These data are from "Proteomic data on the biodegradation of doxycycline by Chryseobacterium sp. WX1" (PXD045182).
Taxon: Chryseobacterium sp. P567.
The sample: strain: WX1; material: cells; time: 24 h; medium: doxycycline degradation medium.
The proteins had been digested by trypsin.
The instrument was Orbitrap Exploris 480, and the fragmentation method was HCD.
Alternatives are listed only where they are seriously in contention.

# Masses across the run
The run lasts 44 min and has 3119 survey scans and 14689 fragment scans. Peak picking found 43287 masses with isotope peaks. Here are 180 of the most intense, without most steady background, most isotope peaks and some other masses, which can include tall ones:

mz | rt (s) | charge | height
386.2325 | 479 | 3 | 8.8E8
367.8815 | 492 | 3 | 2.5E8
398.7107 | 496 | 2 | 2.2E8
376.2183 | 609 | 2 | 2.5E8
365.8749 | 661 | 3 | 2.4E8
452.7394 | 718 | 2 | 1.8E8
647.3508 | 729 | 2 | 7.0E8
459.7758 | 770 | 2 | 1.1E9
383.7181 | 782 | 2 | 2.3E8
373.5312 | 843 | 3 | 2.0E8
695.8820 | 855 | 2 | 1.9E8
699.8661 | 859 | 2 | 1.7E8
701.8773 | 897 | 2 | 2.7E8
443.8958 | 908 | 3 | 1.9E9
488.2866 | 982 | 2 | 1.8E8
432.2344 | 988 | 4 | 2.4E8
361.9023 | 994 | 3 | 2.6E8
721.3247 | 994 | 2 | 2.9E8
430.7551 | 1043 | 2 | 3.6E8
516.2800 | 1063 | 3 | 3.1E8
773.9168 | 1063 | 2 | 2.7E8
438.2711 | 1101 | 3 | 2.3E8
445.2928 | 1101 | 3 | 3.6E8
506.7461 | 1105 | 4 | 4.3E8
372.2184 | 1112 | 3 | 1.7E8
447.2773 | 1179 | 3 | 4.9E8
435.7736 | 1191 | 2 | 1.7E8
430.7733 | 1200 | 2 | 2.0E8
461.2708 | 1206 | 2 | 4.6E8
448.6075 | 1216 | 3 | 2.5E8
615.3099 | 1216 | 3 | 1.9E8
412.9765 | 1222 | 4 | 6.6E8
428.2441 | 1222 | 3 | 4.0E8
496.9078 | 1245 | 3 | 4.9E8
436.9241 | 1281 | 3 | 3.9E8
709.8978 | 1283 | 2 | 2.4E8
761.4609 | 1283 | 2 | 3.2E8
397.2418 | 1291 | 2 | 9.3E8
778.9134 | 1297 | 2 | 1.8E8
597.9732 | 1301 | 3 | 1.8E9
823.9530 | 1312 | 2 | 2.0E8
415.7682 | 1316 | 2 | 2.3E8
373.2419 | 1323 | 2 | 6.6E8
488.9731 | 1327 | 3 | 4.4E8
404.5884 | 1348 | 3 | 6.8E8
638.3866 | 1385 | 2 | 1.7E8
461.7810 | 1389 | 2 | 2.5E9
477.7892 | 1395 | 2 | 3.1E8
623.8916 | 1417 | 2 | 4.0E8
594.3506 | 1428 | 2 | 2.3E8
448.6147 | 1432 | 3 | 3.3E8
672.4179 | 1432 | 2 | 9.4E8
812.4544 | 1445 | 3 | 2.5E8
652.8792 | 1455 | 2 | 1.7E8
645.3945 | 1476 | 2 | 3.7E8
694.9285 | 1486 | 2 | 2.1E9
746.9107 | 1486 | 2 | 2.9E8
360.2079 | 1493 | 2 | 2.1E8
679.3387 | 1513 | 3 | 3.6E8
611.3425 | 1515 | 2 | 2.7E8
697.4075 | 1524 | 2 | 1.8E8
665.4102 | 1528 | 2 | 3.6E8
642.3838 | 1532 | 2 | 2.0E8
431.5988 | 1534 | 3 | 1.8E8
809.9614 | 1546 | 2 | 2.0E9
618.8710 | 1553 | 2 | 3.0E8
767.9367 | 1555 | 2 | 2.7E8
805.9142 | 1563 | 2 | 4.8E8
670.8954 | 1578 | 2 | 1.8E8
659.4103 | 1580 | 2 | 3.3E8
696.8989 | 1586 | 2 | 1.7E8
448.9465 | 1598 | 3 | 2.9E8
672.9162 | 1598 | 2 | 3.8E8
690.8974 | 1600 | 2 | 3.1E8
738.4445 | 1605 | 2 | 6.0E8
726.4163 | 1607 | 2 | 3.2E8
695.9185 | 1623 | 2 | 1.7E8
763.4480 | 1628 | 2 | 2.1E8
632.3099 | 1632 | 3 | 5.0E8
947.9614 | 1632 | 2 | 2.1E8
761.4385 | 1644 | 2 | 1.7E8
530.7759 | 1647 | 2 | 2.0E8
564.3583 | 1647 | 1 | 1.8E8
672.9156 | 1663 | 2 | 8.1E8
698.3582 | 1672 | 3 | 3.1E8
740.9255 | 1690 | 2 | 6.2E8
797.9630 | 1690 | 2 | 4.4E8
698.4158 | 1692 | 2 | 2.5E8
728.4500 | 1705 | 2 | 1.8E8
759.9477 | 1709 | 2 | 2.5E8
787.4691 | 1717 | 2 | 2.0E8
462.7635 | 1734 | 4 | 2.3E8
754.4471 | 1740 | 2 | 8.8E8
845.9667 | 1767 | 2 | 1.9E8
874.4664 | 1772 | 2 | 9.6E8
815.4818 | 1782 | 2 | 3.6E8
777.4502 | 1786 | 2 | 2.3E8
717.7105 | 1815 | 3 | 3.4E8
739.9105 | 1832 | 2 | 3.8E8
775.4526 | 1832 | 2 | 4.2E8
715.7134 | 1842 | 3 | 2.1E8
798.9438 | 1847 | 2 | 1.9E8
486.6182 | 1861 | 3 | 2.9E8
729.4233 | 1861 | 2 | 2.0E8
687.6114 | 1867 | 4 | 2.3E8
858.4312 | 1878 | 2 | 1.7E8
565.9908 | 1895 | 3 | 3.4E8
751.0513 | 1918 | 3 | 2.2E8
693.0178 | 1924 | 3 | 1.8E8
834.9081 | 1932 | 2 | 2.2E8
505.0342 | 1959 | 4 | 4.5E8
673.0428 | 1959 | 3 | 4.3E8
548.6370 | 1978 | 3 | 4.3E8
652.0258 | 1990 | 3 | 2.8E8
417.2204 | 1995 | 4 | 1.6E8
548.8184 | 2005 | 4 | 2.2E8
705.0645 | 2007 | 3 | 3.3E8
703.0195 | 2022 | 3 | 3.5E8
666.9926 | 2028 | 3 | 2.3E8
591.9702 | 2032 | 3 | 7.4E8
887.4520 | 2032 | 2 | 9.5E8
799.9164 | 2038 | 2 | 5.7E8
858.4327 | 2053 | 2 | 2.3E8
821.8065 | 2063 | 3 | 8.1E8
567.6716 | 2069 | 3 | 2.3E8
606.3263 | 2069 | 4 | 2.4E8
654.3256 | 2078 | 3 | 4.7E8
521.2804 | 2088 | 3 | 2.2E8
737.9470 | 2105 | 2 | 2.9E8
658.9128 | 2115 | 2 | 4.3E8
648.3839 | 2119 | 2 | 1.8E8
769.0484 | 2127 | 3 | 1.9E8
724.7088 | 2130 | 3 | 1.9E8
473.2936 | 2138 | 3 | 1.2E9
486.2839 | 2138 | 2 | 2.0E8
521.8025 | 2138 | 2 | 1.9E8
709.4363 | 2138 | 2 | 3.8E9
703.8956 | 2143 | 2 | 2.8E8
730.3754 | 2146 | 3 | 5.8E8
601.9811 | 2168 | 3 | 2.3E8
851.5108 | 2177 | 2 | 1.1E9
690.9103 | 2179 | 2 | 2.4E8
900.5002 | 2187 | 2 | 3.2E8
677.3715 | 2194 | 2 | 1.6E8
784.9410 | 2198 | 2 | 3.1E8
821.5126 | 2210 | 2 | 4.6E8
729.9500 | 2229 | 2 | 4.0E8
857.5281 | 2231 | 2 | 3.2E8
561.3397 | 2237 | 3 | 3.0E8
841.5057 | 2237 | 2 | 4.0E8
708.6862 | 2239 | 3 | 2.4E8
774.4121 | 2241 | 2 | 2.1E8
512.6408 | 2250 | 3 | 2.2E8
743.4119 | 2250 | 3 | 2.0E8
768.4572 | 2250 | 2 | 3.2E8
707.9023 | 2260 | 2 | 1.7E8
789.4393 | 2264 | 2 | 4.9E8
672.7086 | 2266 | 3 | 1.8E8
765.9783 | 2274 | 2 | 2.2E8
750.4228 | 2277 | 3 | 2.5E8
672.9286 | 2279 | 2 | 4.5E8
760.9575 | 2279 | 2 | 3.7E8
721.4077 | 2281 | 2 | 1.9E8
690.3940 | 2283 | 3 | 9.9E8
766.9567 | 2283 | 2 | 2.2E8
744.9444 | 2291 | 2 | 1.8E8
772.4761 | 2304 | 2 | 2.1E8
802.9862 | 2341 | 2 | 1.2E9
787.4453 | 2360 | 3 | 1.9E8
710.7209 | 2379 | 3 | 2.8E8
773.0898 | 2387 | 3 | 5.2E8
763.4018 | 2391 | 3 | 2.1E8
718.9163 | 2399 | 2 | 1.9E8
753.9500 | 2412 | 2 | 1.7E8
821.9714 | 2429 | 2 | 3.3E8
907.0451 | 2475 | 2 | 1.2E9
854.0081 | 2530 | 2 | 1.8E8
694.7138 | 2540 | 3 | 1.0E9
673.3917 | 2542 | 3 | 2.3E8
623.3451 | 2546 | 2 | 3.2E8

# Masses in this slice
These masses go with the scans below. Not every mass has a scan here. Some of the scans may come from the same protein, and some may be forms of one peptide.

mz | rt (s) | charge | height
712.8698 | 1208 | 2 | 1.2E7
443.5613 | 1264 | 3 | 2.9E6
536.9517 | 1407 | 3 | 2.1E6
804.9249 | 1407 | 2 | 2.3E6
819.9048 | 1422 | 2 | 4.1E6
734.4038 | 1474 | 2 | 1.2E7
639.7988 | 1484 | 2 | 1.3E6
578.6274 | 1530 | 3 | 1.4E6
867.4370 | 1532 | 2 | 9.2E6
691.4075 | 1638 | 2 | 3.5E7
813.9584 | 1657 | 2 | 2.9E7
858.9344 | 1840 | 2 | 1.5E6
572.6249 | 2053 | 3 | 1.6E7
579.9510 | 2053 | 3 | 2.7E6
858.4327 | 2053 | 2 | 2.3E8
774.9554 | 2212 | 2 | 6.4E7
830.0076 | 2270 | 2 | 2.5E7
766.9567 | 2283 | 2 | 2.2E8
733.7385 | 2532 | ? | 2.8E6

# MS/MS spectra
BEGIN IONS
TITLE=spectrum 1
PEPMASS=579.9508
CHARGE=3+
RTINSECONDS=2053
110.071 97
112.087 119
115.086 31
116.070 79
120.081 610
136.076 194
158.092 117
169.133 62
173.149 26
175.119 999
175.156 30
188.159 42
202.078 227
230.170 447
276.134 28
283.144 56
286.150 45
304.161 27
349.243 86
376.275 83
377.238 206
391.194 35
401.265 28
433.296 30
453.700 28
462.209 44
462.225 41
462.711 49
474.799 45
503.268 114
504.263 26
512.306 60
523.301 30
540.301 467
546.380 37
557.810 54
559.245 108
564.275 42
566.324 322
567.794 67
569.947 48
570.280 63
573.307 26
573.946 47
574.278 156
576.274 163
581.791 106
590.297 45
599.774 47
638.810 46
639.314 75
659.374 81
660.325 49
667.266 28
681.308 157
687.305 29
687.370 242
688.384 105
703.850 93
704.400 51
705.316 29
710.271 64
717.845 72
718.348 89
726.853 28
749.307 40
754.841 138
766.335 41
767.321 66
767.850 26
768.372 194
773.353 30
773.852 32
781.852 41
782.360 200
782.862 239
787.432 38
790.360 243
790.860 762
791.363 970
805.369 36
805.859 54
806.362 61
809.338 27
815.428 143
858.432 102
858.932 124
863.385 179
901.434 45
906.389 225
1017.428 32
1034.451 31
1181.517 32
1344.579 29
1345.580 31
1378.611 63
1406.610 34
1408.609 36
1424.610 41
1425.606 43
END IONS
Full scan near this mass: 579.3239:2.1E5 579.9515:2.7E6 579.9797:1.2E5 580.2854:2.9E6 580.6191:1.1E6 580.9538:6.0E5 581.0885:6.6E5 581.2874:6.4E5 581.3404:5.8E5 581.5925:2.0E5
Rank 1: (tmt)-FYFQPVENASER plus a sodium ion in place of a proton (+21.982 Da), site not determined - 90%
Source protein: Biopolymer transporter ExbD (EG352_12700, A0A1Z3W579, Chryseobacterium indologenes)
What each peak is: 112.087 = immonium R-NH3, 120.081 = immonium F, 136.076 = immonium Y, 158.092 = y(1)-NH3, 175.119 = y(1), 230.170 = cleaved tag, 286.150 = y(2)-H2O, 304.161 = y(2), 349.243 = a(1), 377.238 = b(1), 391.194 = y(3), 453.700 = y(8)-NH3++, 462.209 = y(8)++, 462.225 = y(4), 462.711 = y(8)++ M+1, 512.306 = a(2), 540.301 = b(2), 559.245 = y(5)-NH3, 573.946 = precursor-H2O+++, 574.278 = precursor-NH3+++, 576.274 = y(5), 599.774 = y(10)++, 659.374 = a(3), 681.308 = y(11)++, 687.370 = b(3), 710.271 = y(6)-NH3, 787.432 = a(4), 809.338 = y(7)-NH3, 815.428 = b(4), 906.389 = y(8)-NH3, 1034.451 = y(9)-NH3, 1181.517 = y(10)-NH3, 1344.579 = y(11)-NH3, 1345.580 = y(11)-NH3 M+1

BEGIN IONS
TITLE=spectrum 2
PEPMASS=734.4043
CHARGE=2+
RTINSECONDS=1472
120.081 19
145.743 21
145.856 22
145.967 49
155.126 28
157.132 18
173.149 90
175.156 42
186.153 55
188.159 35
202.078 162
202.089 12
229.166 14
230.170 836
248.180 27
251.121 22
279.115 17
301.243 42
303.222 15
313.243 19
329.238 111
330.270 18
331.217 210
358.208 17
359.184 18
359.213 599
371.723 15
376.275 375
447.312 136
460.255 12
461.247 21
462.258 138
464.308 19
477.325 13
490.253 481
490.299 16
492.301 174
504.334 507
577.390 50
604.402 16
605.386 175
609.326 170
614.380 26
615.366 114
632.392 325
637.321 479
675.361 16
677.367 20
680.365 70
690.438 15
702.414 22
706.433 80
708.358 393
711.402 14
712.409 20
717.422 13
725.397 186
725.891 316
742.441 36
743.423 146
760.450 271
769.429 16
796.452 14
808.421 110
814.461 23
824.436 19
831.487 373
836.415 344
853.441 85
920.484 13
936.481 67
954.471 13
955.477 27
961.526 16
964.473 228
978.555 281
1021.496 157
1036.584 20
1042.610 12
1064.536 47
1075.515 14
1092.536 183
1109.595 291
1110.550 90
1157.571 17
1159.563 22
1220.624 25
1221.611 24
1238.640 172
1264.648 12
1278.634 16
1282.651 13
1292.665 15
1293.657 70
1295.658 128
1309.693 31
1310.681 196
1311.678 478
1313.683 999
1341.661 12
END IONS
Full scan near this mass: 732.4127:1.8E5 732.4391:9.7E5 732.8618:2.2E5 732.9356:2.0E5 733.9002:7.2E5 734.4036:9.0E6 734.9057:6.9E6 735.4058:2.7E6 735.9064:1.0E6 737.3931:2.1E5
Rank 1: (tmt)-EMFAQQGAK(tmt) - 99%
Source protein: 3-oxoacyl-[acyl-carrier-protein] reductase (fabG, A0A411DS21, Chryseobacterium indologenes)
What each peak is: 120.081 = immonium F, 230.170 = cleaved tag, 251.121 = int(MF-CO), 279.115 = int(MF), 331.217 = a(1), 359.213 = b(1), 376.275 = y(1), 447.312 = y(2), 462.258 = a(2), 490.253 = b(2), 504.334 = y(3), 609.326 = a(3), 614.380 = y(4)-H2O, 615.366 = y(4)-NH3, 632.392 = y(4), 637.321 = b(3), 680.365 = a(4), 708.358 = b(4), 725.397 = precursor-H2O++, 725.891 = precursor-NH3++, 743.423 = y(5)-NH3, 760.450 = y(5), 808.421 = a(5), 814.461 = y(6)-NH3, 831.487 = y(6), 836.415 = b(5), 936.481 = a(6), 961.526 = y(7)-NH3, 964.473 = b(6), 978.555 = y(7), 1021.496 = b(7), 1064.536 = a(8), 1075.515 = b(8)-NH3, 1092.536 = b(8), 1109.595 = y(8)

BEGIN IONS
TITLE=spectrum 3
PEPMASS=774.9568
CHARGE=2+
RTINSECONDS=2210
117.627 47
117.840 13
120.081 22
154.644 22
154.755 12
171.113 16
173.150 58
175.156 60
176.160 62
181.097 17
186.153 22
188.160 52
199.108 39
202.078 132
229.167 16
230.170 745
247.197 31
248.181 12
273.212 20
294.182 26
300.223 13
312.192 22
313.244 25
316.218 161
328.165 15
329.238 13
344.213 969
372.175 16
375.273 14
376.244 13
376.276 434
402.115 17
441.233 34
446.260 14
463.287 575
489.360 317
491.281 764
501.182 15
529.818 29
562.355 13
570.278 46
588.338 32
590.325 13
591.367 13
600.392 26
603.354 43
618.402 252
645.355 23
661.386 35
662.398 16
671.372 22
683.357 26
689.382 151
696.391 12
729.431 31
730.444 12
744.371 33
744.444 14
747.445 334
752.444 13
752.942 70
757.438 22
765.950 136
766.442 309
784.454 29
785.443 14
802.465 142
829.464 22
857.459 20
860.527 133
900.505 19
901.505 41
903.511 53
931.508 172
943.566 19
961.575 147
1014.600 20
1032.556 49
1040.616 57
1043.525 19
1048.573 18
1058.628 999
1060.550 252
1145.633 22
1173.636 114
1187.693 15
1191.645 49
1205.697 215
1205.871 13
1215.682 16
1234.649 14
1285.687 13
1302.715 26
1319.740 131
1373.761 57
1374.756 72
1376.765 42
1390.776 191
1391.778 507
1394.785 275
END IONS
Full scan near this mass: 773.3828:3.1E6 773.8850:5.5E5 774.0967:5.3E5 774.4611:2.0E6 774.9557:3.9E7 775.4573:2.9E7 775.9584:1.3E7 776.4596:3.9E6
Rank 1: (tmt)-NFPTIEELK(tmt) - 99%
Source protein: DNA ligase (ligA, A0A0N0IUA6, Chryseobacterium indologenes)
What each peak is: 120.081 = immonium F, 171.113 = int(PT-CO), 181.097 = int(PT-H2O), 199.108 = int(PT), 230.170 = cleaved tag, 294.182 = int(PTI-H2O), 312.192 = int(PTI), 316.218 = a(1), 344.213 = b(1), 372.175 = int(IEE), 376.276 = y(1), 441.233 = int(PTIE), 463.287 = a(2), 489.360 = y(2), 491.281 = b(2), 529.818 = y(7)++, 570.278 = int(PTIEE), 588.338 = b(3), 600.392 = y(3)-H2O, 603.354 = y(8)++, 618.402 = y(3), 661.386 = a(4), 671.372 = b(4)-H2O, 683.357 = int(PTIEEL), 689.382 = b(4), 729.431 = y(4)-H2O, 747.445 = y(4), 765.950 = precursor-H2O++, 766.442 = precursor-NH3++, 784.454 = b(5)-H2O, 785.443 = b(5)-NH3, 802.465 = b(5), 860.527 = y(5), 903.511 = a(6), 931.508 = b(6), 943.566 = y(6)-H2O, 961.575 = y(6), 1032.556 = a(7), 1040.616 = y(7)-H2O, 1043.525 = b(7)-NH3, 1058.628 = y(7), 1060.550 = b(7), 1145.633 = a(8), 1173.636 = b(8), 1187.693 = y(8)-H2O, 1205.697 = y(8)

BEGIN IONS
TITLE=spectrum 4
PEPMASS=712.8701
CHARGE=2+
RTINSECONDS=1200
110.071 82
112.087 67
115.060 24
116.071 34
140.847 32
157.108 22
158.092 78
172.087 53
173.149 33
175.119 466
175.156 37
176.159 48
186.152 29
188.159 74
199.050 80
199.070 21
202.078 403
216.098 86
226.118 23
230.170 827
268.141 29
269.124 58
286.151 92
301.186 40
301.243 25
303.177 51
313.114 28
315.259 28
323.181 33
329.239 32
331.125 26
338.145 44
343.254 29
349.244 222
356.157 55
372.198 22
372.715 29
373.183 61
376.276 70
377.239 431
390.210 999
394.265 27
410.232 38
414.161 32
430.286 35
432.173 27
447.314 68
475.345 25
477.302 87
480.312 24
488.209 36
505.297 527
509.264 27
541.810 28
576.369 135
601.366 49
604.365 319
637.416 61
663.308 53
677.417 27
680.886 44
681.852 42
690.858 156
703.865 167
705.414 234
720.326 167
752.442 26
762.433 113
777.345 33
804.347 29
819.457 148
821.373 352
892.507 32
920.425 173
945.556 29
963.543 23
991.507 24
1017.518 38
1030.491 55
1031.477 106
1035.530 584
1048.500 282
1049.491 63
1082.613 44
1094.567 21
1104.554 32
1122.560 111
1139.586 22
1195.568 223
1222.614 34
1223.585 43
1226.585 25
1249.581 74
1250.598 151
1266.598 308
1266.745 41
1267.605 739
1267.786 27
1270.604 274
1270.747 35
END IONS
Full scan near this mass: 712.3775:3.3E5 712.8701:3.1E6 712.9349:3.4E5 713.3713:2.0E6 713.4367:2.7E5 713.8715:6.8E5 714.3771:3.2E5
Rank 1: (tmt)-FQVTGGTDSQR - 99%
Source protein: Glycoside hydrolase family 92 protein (EG352_16035, A0AAD0YY60, Chryseobacterium indologenes)
What each peak is: 112.087 = immonium R-NH3, 157.108 = y(1)-H2O, 158.092 = y(1)-NH3, 175.119 = y(1), 216.098 = int(SQ), 230.170 = cleaved tag, 286.151 = y(2)-NH3, 303.177 = y(2), 313.114 = int(DSQ-H2O), 331.125 = int(DSQ), 349.244 = a(1), 372.198 = y(3)-H2O, 373.183 = y(3)-NH3, 377.239 = b(1), 390.210 = y(3), 432.173 = int(TDSQ), 477.302 = a(2), 488.209 = y(4)-NH3, 505.297 = b(2), 576.369 = a(3), 604.365 = b(3), 663.308 = y(6), 677.417 = a(4), 703.865 = precursor-H2O++, 705.414 = b(4), 720.326 = y(7), 762.433 = b(5), 804.347 = y(8)-NH3, 819.457 = b(6), 821.373 = y(8), 1017.518 = b(8)-H2O, 1030.491 = y(10)-H2O, 1031.477 = y(10)-NH3, 1035.530 = b(8), 1048.500 = y(10), 1094.567 = a(9), 1104.554 = b(9)-H2O, 1122.560 = b(9)

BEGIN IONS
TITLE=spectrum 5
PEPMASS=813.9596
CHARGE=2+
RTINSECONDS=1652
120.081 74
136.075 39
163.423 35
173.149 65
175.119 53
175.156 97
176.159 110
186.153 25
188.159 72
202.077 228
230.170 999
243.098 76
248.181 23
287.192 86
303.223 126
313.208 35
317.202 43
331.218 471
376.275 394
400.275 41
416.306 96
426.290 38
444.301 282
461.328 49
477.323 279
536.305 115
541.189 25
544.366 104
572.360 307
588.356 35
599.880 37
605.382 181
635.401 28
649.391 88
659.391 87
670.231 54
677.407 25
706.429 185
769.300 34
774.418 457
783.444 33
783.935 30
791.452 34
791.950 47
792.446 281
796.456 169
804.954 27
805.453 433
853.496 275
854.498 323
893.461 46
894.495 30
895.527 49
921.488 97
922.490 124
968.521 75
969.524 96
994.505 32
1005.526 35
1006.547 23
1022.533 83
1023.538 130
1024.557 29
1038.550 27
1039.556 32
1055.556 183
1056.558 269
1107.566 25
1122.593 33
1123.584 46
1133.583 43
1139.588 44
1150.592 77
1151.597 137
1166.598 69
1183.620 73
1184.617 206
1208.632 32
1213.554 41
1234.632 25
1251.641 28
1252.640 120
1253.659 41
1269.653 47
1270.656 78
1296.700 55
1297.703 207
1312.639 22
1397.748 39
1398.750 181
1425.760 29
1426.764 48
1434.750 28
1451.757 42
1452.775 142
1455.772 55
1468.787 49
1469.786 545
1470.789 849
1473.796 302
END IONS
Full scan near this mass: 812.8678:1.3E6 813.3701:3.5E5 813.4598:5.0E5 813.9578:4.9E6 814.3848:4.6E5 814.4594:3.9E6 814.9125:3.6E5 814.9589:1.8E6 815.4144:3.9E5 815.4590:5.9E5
Rank 1: (tmt)-TLQSDFTQTK(tmt) - 99%
Source protein: Outer membrane lipoprotein carrier protein LolA (EU348_12885, A0A411DNT0, Chryseobacterium indologenes)
What each peak is: 120.081 = immonium F, 230.170 = cleaved tag, 303.223 = a(1), 331.218 = b(1), 376.275 = y(1), 416.306 = a(2), 426.290 = b(2)-H2O, 444.301 = b(2), 477.323 = y(2), 544.366 = a(3), 572.360 = b(3), 588.356 = y(3)-NH3, 605.382 = y(3), 659.391 = b(4), 706.429 = y(4), 774.418 = b(5), 804.954 = precursor-H2O++, 853.496 = y(5), 921.488 = b(6), 968.521 = y(6), 1022.533 = b(7), 1055.556 = y(7), 1122.593 = a(8), 1150.592 = b(8), 1166.598 = y(8)-NH3, 1183.620 = y(8), 1251.641 = b(9), 1296.700 = y(9)

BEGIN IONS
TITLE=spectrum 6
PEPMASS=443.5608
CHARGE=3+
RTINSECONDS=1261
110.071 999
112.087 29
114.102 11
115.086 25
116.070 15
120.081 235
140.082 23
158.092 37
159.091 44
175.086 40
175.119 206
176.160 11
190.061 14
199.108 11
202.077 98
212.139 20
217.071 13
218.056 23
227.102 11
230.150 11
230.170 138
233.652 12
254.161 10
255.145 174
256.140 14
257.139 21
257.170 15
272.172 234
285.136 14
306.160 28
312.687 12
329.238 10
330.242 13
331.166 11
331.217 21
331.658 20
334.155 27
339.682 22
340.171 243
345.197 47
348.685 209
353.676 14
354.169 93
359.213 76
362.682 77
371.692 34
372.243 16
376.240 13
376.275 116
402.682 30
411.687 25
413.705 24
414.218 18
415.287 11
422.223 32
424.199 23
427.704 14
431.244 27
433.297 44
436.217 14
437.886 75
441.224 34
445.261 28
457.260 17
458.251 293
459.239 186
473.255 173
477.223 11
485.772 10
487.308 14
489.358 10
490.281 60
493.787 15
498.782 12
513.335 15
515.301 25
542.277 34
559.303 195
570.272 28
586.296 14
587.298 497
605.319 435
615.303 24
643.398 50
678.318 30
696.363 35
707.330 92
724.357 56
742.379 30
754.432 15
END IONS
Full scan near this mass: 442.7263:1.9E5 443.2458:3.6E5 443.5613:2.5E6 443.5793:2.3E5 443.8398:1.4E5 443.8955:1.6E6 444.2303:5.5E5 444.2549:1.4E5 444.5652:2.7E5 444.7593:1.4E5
Rank 1: (tmt)-ENNHFWPR - 99%
Source protein: Glycoside hydrolase family 92 protein (EG352_16035, A0AAD0YY60, Chryseobacterium indologenes)
What each peak is: 110.071 = immonium H, 112.087 = immonium R-NH3, 120.081 = immonium F, 158.092 = y(1)-NH3, 159.091 = immonium W, 175.119 = y(1), 230.170 = cleaved tag, 254.161 = y(2)-H2O, 255.145 = y(2)-NH3, 257.139 = int(HF-CO), 272.172 = y(2), 285.136 = int(HF), 306.160 = int(FW-CO), 331.217 = a(1), 334.155 = int(FW), 353.676 = b(4)-H2O++, 354.169 = b(4)-NH3++, 359.213 = b(1), 362.682 = b(4)++, 371.692 = y(5)++, 427.704 = b(5)-NH3++, 436.217 = b(5)++, 437.886 = precursor-NH3+++, 441.224 = y(3)-NH3, 445.261 = a(2), 458.251 = y(3), 473.255 = b(2), 477.223 = y(7)-NH3++, 559.303 = a(3), 570.272 = b(3)-NH3, 587.298 = b(3), 605.319 = y(4), 696.363 = a(4), 707.330 = b(4)-NH3, 724.357 = b(4), 742.379 = y(5)

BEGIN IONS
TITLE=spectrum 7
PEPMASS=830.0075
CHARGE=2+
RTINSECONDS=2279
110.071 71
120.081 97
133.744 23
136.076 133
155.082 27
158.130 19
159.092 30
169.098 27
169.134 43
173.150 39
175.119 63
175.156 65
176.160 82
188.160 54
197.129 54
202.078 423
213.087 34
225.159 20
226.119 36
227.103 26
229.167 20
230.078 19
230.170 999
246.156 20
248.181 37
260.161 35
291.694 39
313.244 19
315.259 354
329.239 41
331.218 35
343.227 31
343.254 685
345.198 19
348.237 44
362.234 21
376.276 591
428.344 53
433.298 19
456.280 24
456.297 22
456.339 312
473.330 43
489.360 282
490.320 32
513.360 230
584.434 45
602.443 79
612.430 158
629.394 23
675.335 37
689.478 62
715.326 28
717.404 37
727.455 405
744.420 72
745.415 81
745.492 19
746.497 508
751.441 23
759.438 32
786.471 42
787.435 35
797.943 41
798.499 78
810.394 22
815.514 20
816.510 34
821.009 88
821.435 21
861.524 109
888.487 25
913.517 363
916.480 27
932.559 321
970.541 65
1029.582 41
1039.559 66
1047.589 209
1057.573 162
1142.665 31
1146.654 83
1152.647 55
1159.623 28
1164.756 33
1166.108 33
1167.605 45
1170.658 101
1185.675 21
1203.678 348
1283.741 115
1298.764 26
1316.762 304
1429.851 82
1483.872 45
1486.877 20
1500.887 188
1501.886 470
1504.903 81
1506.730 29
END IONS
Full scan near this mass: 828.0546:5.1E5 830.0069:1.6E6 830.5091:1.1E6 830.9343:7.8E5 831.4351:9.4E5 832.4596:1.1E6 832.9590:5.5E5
Rank 1: (tmt)-IIGVDADGSILK(tmt) - 99%
Source protein: Cysteine synthase family protein (EG352_03955, A0A5R9PUW2, Chryseobacterium indologenes)
What each peak is: 230.170 = cleaved tag, 315.259 = a(1), 343.254 = b(1), 376.276 = y(1), 428.344 = a(2), 456.339 = b(2), 489.360 = y(2), 513.360 = b(3), 584.434 = y(3)-H2O, 602.443 = y(3), 612.430 = b(4), 689.478 = y(4), 727.455 = b(5), 746.497 = y(5), 798.499 = b(6), 821.009 = precursor-H2O++, 861.524 = y(6), 913.517 = b(7), 932.559 = y(7), 970.541 = b(8), 1029.582 = y(8)-H2O, 1039.559 = b(9)-H2O, 1047.589 = y(8), 1057.573 = b(9), 1142.665 = a(10), 1146.654 = y(9), 1152.647 = b(10)-H2O, 1170.658 = b(10), 1185.675 = y(10)-H2O, 1203.678 = y(10), 1283.741 = b(11), 1316.762 = y(11)

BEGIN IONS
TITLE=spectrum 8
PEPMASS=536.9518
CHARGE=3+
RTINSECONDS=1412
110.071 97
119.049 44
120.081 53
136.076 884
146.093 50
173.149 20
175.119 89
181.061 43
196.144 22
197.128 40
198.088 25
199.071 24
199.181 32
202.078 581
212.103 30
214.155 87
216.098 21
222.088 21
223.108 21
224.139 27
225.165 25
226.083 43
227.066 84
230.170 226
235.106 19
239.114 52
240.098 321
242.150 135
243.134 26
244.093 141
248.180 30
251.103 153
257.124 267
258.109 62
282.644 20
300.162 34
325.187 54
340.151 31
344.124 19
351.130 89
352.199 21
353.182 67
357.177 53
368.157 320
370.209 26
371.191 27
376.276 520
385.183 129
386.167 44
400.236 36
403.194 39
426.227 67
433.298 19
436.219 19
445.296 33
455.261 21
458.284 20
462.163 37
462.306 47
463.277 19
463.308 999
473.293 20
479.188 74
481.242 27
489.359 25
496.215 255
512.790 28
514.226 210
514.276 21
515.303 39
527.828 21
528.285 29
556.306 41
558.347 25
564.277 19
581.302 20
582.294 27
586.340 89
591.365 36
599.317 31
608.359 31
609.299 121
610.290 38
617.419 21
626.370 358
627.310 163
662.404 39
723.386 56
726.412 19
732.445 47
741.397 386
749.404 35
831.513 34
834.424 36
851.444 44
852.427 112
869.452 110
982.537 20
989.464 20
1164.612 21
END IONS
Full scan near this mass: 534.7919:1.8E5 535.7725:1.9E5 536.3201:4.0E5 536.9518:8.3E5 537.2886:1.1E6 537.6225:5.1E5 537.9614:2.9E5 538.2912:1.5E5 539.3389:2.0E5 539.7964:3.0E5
Rank 1: EQQQILQDYSK(tmt) - 99%
Source protein: RsmB/NOP family class I SAM-dependent RNA methyltransferase (EG352_20075, A0A1Z3W8M2, Chryseobacterium indologenes)
What each peak is: 136.076 = immonium Y, 214.155 = int(QI-CO), 216.098 = int(QD-CO), 223.108 = int(YS-CO), 230.170 = cleaved tag, 240.098 = b(2)-H2O, 242.150 = int(QI), 244.093 = int(QD), 251.103 = int(YS), 257.124 = int(QQ), 258.109 = b(2), 357.177 = int(LQD), 368.157 = b(3)-H2O, 370.209 = int(QQI), 376.276 = y(1), 385.183 = int(QQQ), 386.167 = b(3), 426.227 = y(5)-H2O++, 445.296 = y(2)-H2O, 463.308 = y(2), 496.215 = b(4)-H2O, 514.226 = b(4), 599.317 = a(5), 608.359 = y(3)-H2O, 609.299 = b(5)-H2O, 626.370 = y(3), 627.310 = b(5), 723.386 = y(4)-H2O, 741.397 = y(4), 851.444 = y(5)-H2O, 852.427 = y(5)-NH3, 869.452 = y(5), 982.537 = y(6)

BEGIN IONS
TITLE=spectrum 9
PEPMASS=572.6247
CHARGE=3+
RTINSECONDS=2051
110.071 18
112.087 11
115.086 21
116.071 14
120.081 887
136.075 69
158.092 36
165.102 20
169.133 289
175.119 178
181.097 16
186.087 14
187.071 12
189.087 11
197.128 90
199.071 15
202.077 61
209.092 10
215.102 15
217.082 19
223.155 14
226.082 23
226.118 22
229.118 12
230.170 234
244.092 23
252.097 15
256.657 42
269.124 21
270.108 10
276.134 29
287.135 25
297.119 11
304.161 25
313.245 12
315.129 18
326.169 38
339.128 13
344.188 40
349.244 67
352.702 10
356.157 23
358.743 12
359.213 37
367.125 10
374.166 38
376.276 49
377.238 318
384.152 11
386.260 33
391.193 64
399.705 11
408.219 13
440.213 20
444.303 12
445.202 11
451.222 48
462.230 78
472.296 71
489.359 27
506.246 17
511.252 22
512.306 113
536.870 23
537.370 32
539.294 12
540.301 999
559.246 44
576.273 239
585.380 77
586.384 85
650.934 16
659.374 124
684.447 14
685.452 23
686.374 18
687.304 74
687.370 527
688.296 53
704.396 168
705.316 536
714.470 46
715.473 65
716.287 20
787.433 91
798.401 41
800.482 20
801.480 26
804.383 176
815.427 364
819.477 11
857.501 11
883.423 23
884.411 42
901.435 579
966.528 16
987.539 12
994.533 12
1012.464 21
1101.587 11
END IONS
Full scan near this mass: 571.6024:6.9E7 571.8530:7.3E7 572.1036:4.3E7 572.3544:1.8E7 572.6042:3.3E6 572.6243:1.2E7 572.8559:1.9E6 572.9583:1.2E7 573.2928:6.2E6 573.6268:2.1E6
Against scan 1, the neutral mass is about 21.98 Da lighter. Shared peaks include scan 1's b(2), b(3), b(4), y(1), y(2), y(3), y(4) and y(5). Shifted by that mass, divided by the ion's charge: scan 1's y(8)++ to 451.222.
Rank 1: (tmt)-FYFQPVENASER - 99%
Source protein: Biopolymer transporter ExbD (EG352_12700, A0A1Z3W579, Chryseobacterium indologenes)
What each peak is: 112.087 = immonium R-NH3, 120.081 = immonium F, 136.075 = immonium Y, 158.092 = y(1)-NH3, 169.133 = int(PV-CO), 175.119 = y(1), 186.087 = int(NA), 189.087 = int(SE-CO), 197.128 = int(PV), 199.071 = int(SE-H2O), 217.082 = int(SE), 226.082 = int(EN-H2O), 226.118 = int(QP), 229.118 = int(VE), 230.170 = cleaved tag, 244.092 = int(EN), 276.134 = int(FQ), 287.135 = y(2)-NH3, 297.119 = int(ENA-H2O), 304.161 = y(2), 315.129 = int(ENA), 326.169 = int(PVE), 349.244 = a(1), 374.166 = y(3)-NH3, 377.238 = b(1), 391.193 = y(3), 440.213 = int(PVEN), 445.202 = y(4)-NH3, 451.222 = y(8)++, 462.230 = y(4), 506.246 = y(9)-H2O++, 511.252 = int(PVENA), 512.306 = a(2), 540.301 = b(2), 559.246 = y(5)-NH3, 576.273 = y(5), 659.374 = a(3), 687.304 = y(6)-H2O, 687.370 = b(3), 705.316 = y(6), 787.433 = a(4), 798.401 = b(4)-NH3, 804.383 = y(7), 815.427 = b(4), 883.423 = y(8)-H2O, 884.411 = y(8)-NH3, 901.435 = y(8), 1012.464 = y(9)-NH3

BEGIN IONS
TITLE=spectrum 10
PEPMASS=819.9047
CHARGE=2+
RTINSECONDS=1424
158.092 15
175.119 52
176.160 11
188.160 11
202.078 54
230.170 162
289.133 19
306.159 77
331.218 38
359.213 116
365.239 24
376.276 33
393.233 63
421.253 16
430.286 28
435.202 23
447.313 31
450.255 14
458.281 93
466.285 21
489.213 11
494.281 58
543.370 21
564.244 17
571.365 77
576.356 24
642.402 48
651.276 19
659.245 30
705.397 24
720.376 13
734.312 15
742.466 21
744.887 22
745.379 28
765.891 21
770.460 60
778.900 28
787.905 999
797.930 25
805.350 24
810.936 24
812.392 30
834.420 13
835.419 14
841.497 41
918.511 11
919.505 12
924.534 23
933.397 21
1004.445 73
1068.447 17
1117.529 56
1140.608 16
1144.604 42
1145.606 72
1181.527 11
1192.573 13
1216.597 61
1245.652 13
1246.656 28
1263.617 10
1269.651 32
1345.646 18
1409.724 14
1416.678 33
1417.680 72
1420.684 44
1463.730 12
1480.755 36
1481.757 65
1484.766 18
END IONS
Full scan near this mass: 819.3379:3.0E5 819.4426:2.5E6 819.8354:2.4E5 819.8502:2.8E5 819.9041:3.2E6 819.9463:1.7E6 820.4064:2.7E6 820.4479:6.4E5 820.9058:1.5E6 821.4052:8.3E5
Rank 1: (tmt)-EVIAQAM(ox)SEEMR - 99%
Source protein: Pyruvate dehydrogenase complex E1 component subunit beta (EU348_05510, A0A411DJY8, Chryseobacterium indologenes)
What each peak is: 158.092 = y(1)-NH3, 175.119 = y(1), 230.170 = cleaved tag, 289.133 = y(2)-NH3, 306.159 = y(2), 331.218 = a(1), 359.213 = b(1), 430.286 = a(2), 435.202 = y(3), 458.281 = b(2), 543.370 = a(3), 564.244 = y(4), 571.365 = b(3), 642.402 = b(4), 651.276 = y(5), 734.312 = y(6)-CH4SO, 742.466 = a(5), 770.460 = b(5), 787.905 = precursor-CH4SO++, 805.350 = y(7)-CH4SO, 841.497 = b(6), 924.534 = b(7)-CH4SO, 1004.445 = y(9)-CH4SO, 1068.447 = y(9), 1117.529 = y(10)-CH4SO, 1140.608 = b(9)-CH4SO, 1181.527 = y(10), 1216.597 = y(11)-CH4SO, 1269.651 = b(10)-CH4SO

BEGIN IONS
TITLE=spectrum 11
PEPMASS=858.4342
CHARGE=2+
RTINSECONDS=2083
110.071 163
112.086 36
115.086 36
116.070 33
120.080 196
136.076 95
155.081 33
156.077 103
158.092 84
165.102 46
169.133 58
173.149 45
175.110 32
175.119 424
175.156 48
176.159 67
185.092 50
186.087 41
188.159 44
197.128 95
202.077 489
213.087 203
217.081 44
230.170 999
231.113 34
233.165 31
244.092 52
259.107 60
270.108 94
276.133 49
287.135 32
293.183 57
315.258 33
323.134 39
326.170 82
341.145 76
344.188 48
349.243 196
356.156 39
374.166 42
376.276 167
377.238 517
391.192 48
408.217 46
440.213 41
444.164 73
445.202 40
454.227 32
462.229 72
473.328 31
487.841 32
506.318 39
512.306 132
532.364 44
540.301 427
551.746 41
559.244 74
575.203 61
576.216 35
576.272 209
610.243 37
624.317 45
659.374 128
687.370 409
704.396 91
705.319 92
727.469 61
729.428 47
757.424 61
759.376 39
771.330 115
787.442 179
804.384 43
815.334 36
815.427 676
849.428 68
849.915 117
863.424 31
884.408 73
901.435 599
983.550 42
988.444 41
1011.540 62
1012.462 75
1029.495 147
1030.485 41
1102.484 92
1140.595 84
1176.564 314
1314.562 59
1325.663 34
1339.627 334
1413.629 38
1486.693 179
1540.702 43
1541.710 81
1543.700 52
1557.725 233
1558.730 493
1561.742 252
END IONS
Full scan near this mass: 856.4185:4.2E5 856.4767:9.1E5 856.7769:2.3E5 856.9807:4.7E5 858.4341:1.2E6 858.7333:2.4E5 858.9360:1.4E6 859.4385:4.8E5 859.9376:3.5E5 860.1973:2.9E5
Same neutral mass as scan 9, at another charge. Recurring here: that scan's b(4), y(1), y(3), y(4), y(5), y(6), y(7) and y(8).
Rank 1: (tmt)-FYFQPVENASER - 99%
Source protein: Biopolymer transporter ExbD (EG352_12700, A0A1Z3W579, Chryseobacterium indologenes)
What each peak is: 112.086 = immonium R-NH3, 120.080 = immonium F, 136.076 = immonium Y, 158.092 = y(1)-NH3, 169.133 = int(PV-CO), 175.119 = y(1), 186.087 = int(NA), 197.128 = int(PV), 217.081 = int(SE), 230.170 = cleaved tag, 244.092 = int(EN), 276.133 = int(FQ), 287.135 = y(2)-NH3, 326.170 = int(PVE), 349.243 = a(1), 374.166 = y(3)-NH3, 377.238 = b(1), 391.192 = y(3), 440.213 = int(PVEN), 445.202 = y(4)-NH3, 454.227 = int(QPVE), 462.229 = y(4), 512.306 = a(2), 540.301 = b(2), 559.244 = y(5)-NH3, 576.272 = y(5), 659.374 = a(3), 687.370 = b(3), 705.319 = y(6), 804.384 = y(7), 815.427 = b(4), 849.428 = precursor-H2O++, 849.915 = precursor-NH3++, 884.408 = y(8)-NH3, 901.435 = y(8), 983.550 = a(6), 1011.540 = b(6), 1012.462 = y(9)-NH3, 1029.495 = y(9), 1140.595 = b(7), 1176.564 = y(10), 1325.663 = b(9), 1339.627 = y(11)

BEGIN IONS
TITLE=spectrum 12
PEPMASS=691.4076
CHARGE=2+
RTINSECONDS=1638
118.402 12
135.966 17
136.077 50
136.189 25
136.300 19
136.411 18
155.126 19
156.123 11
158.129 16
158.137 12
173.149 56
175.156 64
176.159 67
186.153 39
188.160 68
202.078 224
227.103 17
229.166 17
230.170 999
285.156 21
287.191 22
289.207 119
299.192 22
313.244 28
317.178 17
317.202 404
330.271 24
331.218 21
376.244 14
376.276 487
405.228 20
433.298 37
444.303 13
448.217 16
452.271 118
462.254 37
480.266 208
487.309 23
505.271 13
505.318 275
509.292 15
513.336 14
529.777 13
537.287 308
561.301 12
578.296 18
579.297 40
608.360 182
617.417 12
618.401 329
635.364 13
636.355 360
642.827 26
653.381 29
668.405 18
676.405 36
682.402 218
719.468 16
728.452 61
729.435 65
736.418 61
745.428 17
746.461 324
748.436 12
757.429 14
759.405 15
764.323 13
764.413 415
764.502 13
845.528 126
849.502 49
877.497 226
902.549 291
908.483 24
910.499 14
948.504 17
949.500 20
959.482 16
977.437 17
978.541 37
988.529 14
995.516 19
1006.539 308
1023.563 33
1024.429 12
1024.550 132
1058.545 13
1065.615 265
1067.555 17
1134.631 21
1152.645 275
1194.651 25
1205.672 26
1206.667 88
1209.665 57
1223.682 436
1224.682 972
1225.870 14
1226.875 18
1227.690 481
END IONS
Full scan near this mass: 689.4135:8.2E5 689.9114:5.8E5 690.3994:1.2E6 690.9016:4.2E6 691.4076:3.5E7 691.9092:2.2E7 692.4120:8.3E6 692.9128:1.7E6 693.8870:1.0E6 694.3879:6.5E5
Rank 1: (tmt)-SYGVQLEK(tmt) - 99%
Source protein: DNA ligase (ligA, A0A0N0IUA6, Chryseobacterium indologenes)
What each peak is: 136.077 = immonium Y, 230.170 = cleaved tag, 285.156 = int(GVQ), 289.207 = a(1), 317.202 = b(1), 376.276 = y(1), 448.217 = int(YGVQ), 452.271 = a(2), 462.254 = b(2)-H2O, 480.266 = b(2), 487.309 = y(2)-H2O, 505.318 = y(2), 509.292 = a(3), 537.287 = b(3), 608.360 = a(4), 618.401 = y(3), 636.355 = b(4), 682.402 = precursor-H2O++, 728.452 = y(4)-H2O, 729.435 = y(4)-NH3, 736.418 = a(5), 746.461 = y(4), 764.413 = b(5), 845.528 = y(5), 849.502 = a(6), 877.497 = b(6), 902.549 = y(6), 978.541 = a(7), 988.529 = b(7)-H2O, 1006.539 = b(7), 1065.615 = y(7)

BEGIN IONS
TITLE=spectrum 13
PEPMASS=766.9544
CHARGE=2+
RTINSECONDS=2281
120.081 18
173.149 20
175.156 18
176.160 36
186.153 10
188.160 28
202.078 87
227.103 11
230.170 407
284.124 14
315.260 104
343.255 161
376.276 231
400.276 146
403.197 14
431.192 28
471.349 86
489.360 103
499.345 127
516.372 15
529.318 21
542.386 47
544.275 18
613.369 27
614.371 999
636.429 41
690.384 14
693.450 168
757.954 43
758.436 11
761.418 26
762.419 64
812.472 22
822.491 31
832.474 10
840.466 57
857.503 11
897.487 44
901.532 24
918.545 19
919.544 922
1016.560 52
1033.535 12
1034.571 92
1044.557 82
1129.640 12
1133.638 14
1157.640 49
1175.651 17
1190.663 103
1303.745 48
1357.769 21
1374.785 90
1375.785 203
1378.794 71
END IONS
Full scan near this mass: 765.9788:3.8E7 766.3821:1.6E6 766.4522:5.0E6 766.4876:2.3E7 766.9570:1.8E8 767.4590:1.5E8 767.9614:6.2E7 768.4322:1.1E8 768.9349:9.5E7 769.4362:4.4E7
Rank 1: (tmt)-LGVDPEGFIK(tmt) - 99%
Source protein: Crp/Fnr family transcriptional regulator (EU348_13230, A0A411DP00, Chryseobacterium indologenes)
What each peak is: 120.081 = immonium F, 227.103 = int(PE), 230.170 = cleaved tag, 284.124 = int(PEG), 315.260 = a(1), 343.255 = b(1), 376.276 = y(1), 400.276 = b(2), 431.192 = int(PEGF), 471.349 = a(3), 489.360 = y(2), 499.345 = b(3), 544.275 = int(PEGFI), 614.371 = b(4), 636.429 = y(3), 693.450 = y(4), 757.954 = precursor-H2O++, 812.472 = a(6), 822.491 = y(5), 840.466 = b(6), 897.487 = b(7), 901.532 = y(6)-H2O, 919.544 = y(6), 1016.560 = y(7)-H2O, 1034.571 = y(7), 1044.557 = b(8), 1129.640 = a(9), 1133.638 = y(8), 1157.640 = b(9), 1190.663 = y(9)

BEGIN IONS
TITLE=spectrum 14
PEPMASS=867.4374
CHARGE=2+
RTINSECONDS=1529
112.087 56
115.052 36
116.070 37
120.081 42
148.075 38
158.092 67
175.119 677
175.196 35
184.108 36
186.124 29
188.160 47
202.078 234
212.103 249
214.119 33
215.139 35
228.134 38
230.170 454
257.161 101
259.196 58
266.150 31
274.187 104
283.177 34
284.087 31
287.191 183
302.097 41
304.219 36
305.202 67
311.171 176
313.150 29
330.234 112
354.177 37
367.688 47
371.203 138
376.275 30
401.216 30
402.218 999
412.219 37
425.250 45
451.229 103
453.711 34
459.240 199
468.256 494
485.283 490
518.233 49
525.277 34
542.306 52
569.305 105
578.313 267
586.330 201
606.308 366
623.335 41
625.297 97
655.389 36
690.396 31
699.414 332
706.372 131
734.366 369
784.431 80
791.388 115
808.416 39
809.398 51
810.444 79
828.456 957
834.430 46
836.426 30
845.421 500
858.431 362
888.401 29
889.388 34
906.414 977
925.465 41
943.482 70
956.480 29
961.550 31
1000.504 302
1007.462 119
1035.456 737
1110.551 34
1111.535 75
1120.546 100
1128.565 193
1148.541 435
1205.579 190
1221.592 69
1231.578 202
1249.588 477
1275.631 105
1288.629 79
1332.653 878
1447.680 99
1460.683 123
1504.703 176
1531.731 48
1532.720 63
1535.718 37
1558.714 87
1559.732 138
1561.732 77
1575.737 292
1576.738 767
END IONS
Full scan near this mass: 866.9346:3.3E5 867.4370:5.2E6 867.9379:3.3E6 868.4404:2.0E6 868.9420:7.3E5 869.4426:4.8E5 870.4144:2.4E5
Rank 1: (tmt)-GDGFQGDEITPNVR - 99%
Source protein: DNA ligase (ligA, A0A0N0IUA6, Chryseobacterium indologenes)
What each peak is: 112.087 = immonium R-NH3, 120.081 = immonium F, 158.092 = y(1)-NH3, 175.119 = y(1), 184.108 = int(PN-CO), 186.124 = int(NV-CO), 212.103 = int(PN), 214.119 = int(NV), 215.139 = int(IT), 230.170 = cleaved tag, 257.161 = y(2)-NH3, 259.196 = a(1), 274.187 = y(2), 284.087 = int(GDE-H2O), 287.191 = b(1), 302.097 = int(GDE), 311.171 = int(PNV), 313.150 = int(TPN), 371.203 = y(3)-NH3, 402.218 = b(2), 412.219 = int(TPNV), 459.240 = b(3), 468.256 = y(4)-NH3, 485.283 = y(4), 569.305 = y(5)-NH3, 578.313 = a(4), 586.330 = y(5), 606.308 = b(4), 699.414 = y(6), 706.372 = a(5), 734.366 = b(5), 791.388 = b(6), 810.444 = y(7)-H2O, 828.456 = y(7), 858.431 = precursor-H2O++, 888.401 = b(7)-H2O, 889.388 = b(7)-NH3, 906.414 = b(7), 925.465 = y(8)-H2O, 943.482 = y(8), 1000.504 = y(9), 1007.462 = a(8), 1035.456 = b(8), 1110.551 = y(10)-H2O, 1111.535 = y(10)-NH3, 1120.546 = a(9), 1128.565 = y(10), 1148.541 = b(9), 1221.592 = a(10), 1231.578 = b(10)-H2O, 1249.588 = b(10), 1275.631 = y(11), 1332.653 = y(12), 1447.680 = y(13), 1460.683 = b(12)

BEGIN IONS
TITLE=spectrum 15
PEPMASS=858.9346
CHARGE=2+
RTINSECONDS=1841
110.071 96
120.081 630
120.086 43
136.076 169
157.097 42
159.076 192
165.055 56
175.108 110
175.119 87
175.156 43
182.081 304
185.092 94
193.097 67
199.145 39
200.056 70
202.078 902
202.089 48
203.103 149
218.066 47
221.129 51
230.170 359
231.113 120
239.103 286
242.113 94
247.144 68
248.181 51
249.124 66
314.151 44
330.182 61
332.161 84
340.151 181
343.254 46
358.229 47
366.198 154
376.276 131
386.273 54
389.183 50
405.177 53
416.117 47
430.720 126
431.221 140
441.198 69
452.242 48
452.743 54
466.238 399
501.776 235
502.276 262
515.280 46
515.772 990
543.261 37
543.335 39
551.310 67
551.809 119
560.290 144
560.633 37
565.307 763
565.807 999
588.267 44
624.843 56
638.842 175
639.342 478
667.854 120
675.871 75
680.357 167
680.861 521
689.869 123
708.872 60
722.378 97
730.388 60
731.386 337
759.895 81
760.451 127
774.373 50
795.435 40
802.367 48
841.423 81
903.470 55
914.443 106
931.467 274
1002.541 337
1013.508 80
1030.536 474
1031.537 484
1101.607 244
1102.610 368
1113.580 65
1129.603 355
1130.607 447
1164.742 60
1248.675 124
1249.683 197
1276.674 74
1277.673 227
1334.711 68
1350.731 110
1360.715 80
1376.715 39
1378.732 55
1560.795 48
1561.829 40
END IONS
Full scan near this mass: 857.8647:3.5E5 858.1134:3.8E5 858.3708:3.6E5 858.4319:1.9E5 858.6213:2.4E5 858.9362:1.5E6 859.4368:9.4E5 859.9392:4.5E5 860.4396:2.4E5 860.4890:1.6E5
Rank 1: (tmt)-RTEDEAVVFTTGY - 99%
Source protein: Aminotransferase class I/II-fold pyridoxal phosphate-dependent enzyme (EU348_21135, A0A411DT26, Chryseobacterium indologenes)
What each peak is: 120.081 = immonium F, 136.076 = immonium Y, 182.081 = y(1), 230.170 = cleaved tag, 239.103 = y(2), 340.151 = y(3), 386.273 = b(1), 441.198 = y(4), 466.238 = b(6)++, 515.772 = b(7)++, 565.307 = b(8)++, 565.807 = b(8)++ M+1, 588.267 = y(5), 638.842 = b(9)++, 680.357 = b(10)-H2O++, 731.386 = b(4), 903.470 = a(6), 914.443 = b(6)-NH3, 931.467 = b(6), 1002.541 = a(7), 1013.508 = b(7)-NH3, 1030.536 = b(7), 1031.537 = b(7) M+1, 1101.607 = a(8), 1129.603 = b(8), 1130.607 = b(8) M+1, 1248.675 = a(9), 1276.674 = b(9)

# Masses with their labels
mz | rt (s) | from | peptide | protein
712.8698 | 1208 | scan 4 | (tmt)-FQVTGGTDSQR | Glycoside hydrolase family 92 protein (A0AAD0YY60)
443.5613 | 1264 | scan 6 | (tmt)-ENNHFWPR | Glycoside hydrolase family 92 protein (A0AAD0YY60)
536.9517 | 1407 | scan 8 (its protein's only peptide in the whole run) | EQQQILQDYSK(tmt) | RsmB/NOP family class I SAM-dependent RNA methyltransferase (A0A1Z3W8M2) (rests on one peptide)
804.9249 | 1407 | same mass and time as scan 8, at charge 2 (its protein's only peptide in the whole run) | EQQQILQDYSK(tmt) | RsmB/NOP family class I SAM-dependent RNA methyltransferase (A0A1Z3W8M2) (rests on one peptide)
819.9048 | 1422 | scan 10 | (tmt)-EVIAQAM(ox)SEEMR | Pyruvate dehydrogenase complex E1 component subunit beta (A0A411DJY8)
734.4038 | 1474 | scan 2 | (tmt)-EMFAQQGAK(tmt) | fabG
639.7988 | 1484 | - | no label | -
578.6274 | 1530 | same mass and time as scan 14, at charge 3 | (tmt)-GDGFQGDEITPNVR | ligA
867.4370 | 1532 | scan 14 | (tmt)-GDGFQGDEITPNVR | ligA
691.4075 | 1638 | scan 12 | (tmt)-SYGVQLEK(tmt) | ligA
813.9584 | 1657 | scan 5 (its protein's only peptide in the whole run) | (tmt)-TLQSDFTQTK(tmt) | Outer membrane lipoprotein carrier protein LolA (A0A411DNT0) (rests on one peptide)
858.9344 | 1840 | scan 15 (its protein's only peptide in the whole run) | (tmt)-RTEDEAVVFTTGY | Aminotransferase class I/II-fold pyridoxal phosphate-dependent enzyme (A0A411DT26) (rests on one peptide)
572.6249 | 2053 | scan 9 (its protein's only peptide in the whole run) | (tmt)-FYFQPVENASER | Biopolymer transporter ExbD (A0A1Z3W579) (rests on one peptide)
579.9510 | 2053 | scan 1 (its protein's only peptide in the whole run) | (tmt)-FYFQPVENASER, carrying a sodium ion in place of a proton (+21.982 Da) at an undetermined site | Biopolymer transporter ExbD (A0A1Z3W579) (rests on one peptide)
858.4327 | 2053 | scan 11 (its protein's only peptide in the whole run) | (tmt)-FYFQPVENASER | Biopolymer transporter ExbD (A0A1Z3W579) (rests on one peptide)
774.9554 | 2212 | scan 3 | (tmt)-NFPTIEELK(tmt) | ligA
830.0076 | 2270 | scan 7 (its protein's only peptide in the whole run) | (tmt)-IIGVDADGSILK(tmt) | Cysteine synthase family protein (A0A5R9PUW2) (rests on one peptide)
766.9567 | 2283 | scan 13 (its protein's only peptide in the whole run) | (tmt)-LGVDPEGFIK(tmt) | Crp/Fnr family transcriptional regulator (A0A411DP00) (rests on one peptide)
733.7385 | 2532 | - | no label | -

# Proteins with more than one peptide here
- Scans 3, 12 and 14: 3 peptides of DNA ligase (ligA, A0A0N0IUA6, Chryseobacterium indologenes). These scans cover residues 136-149, 527-535 and 574-581 of its 668 residues.
- Scans 4 and 6: 2 peptides of Glycoside hydrolase family 92 protein (EG352_16035, A0AAD0YY60, Chryseobacterium indologenes). These scans cover residues 303-313 and 514-521 of its 743 residues.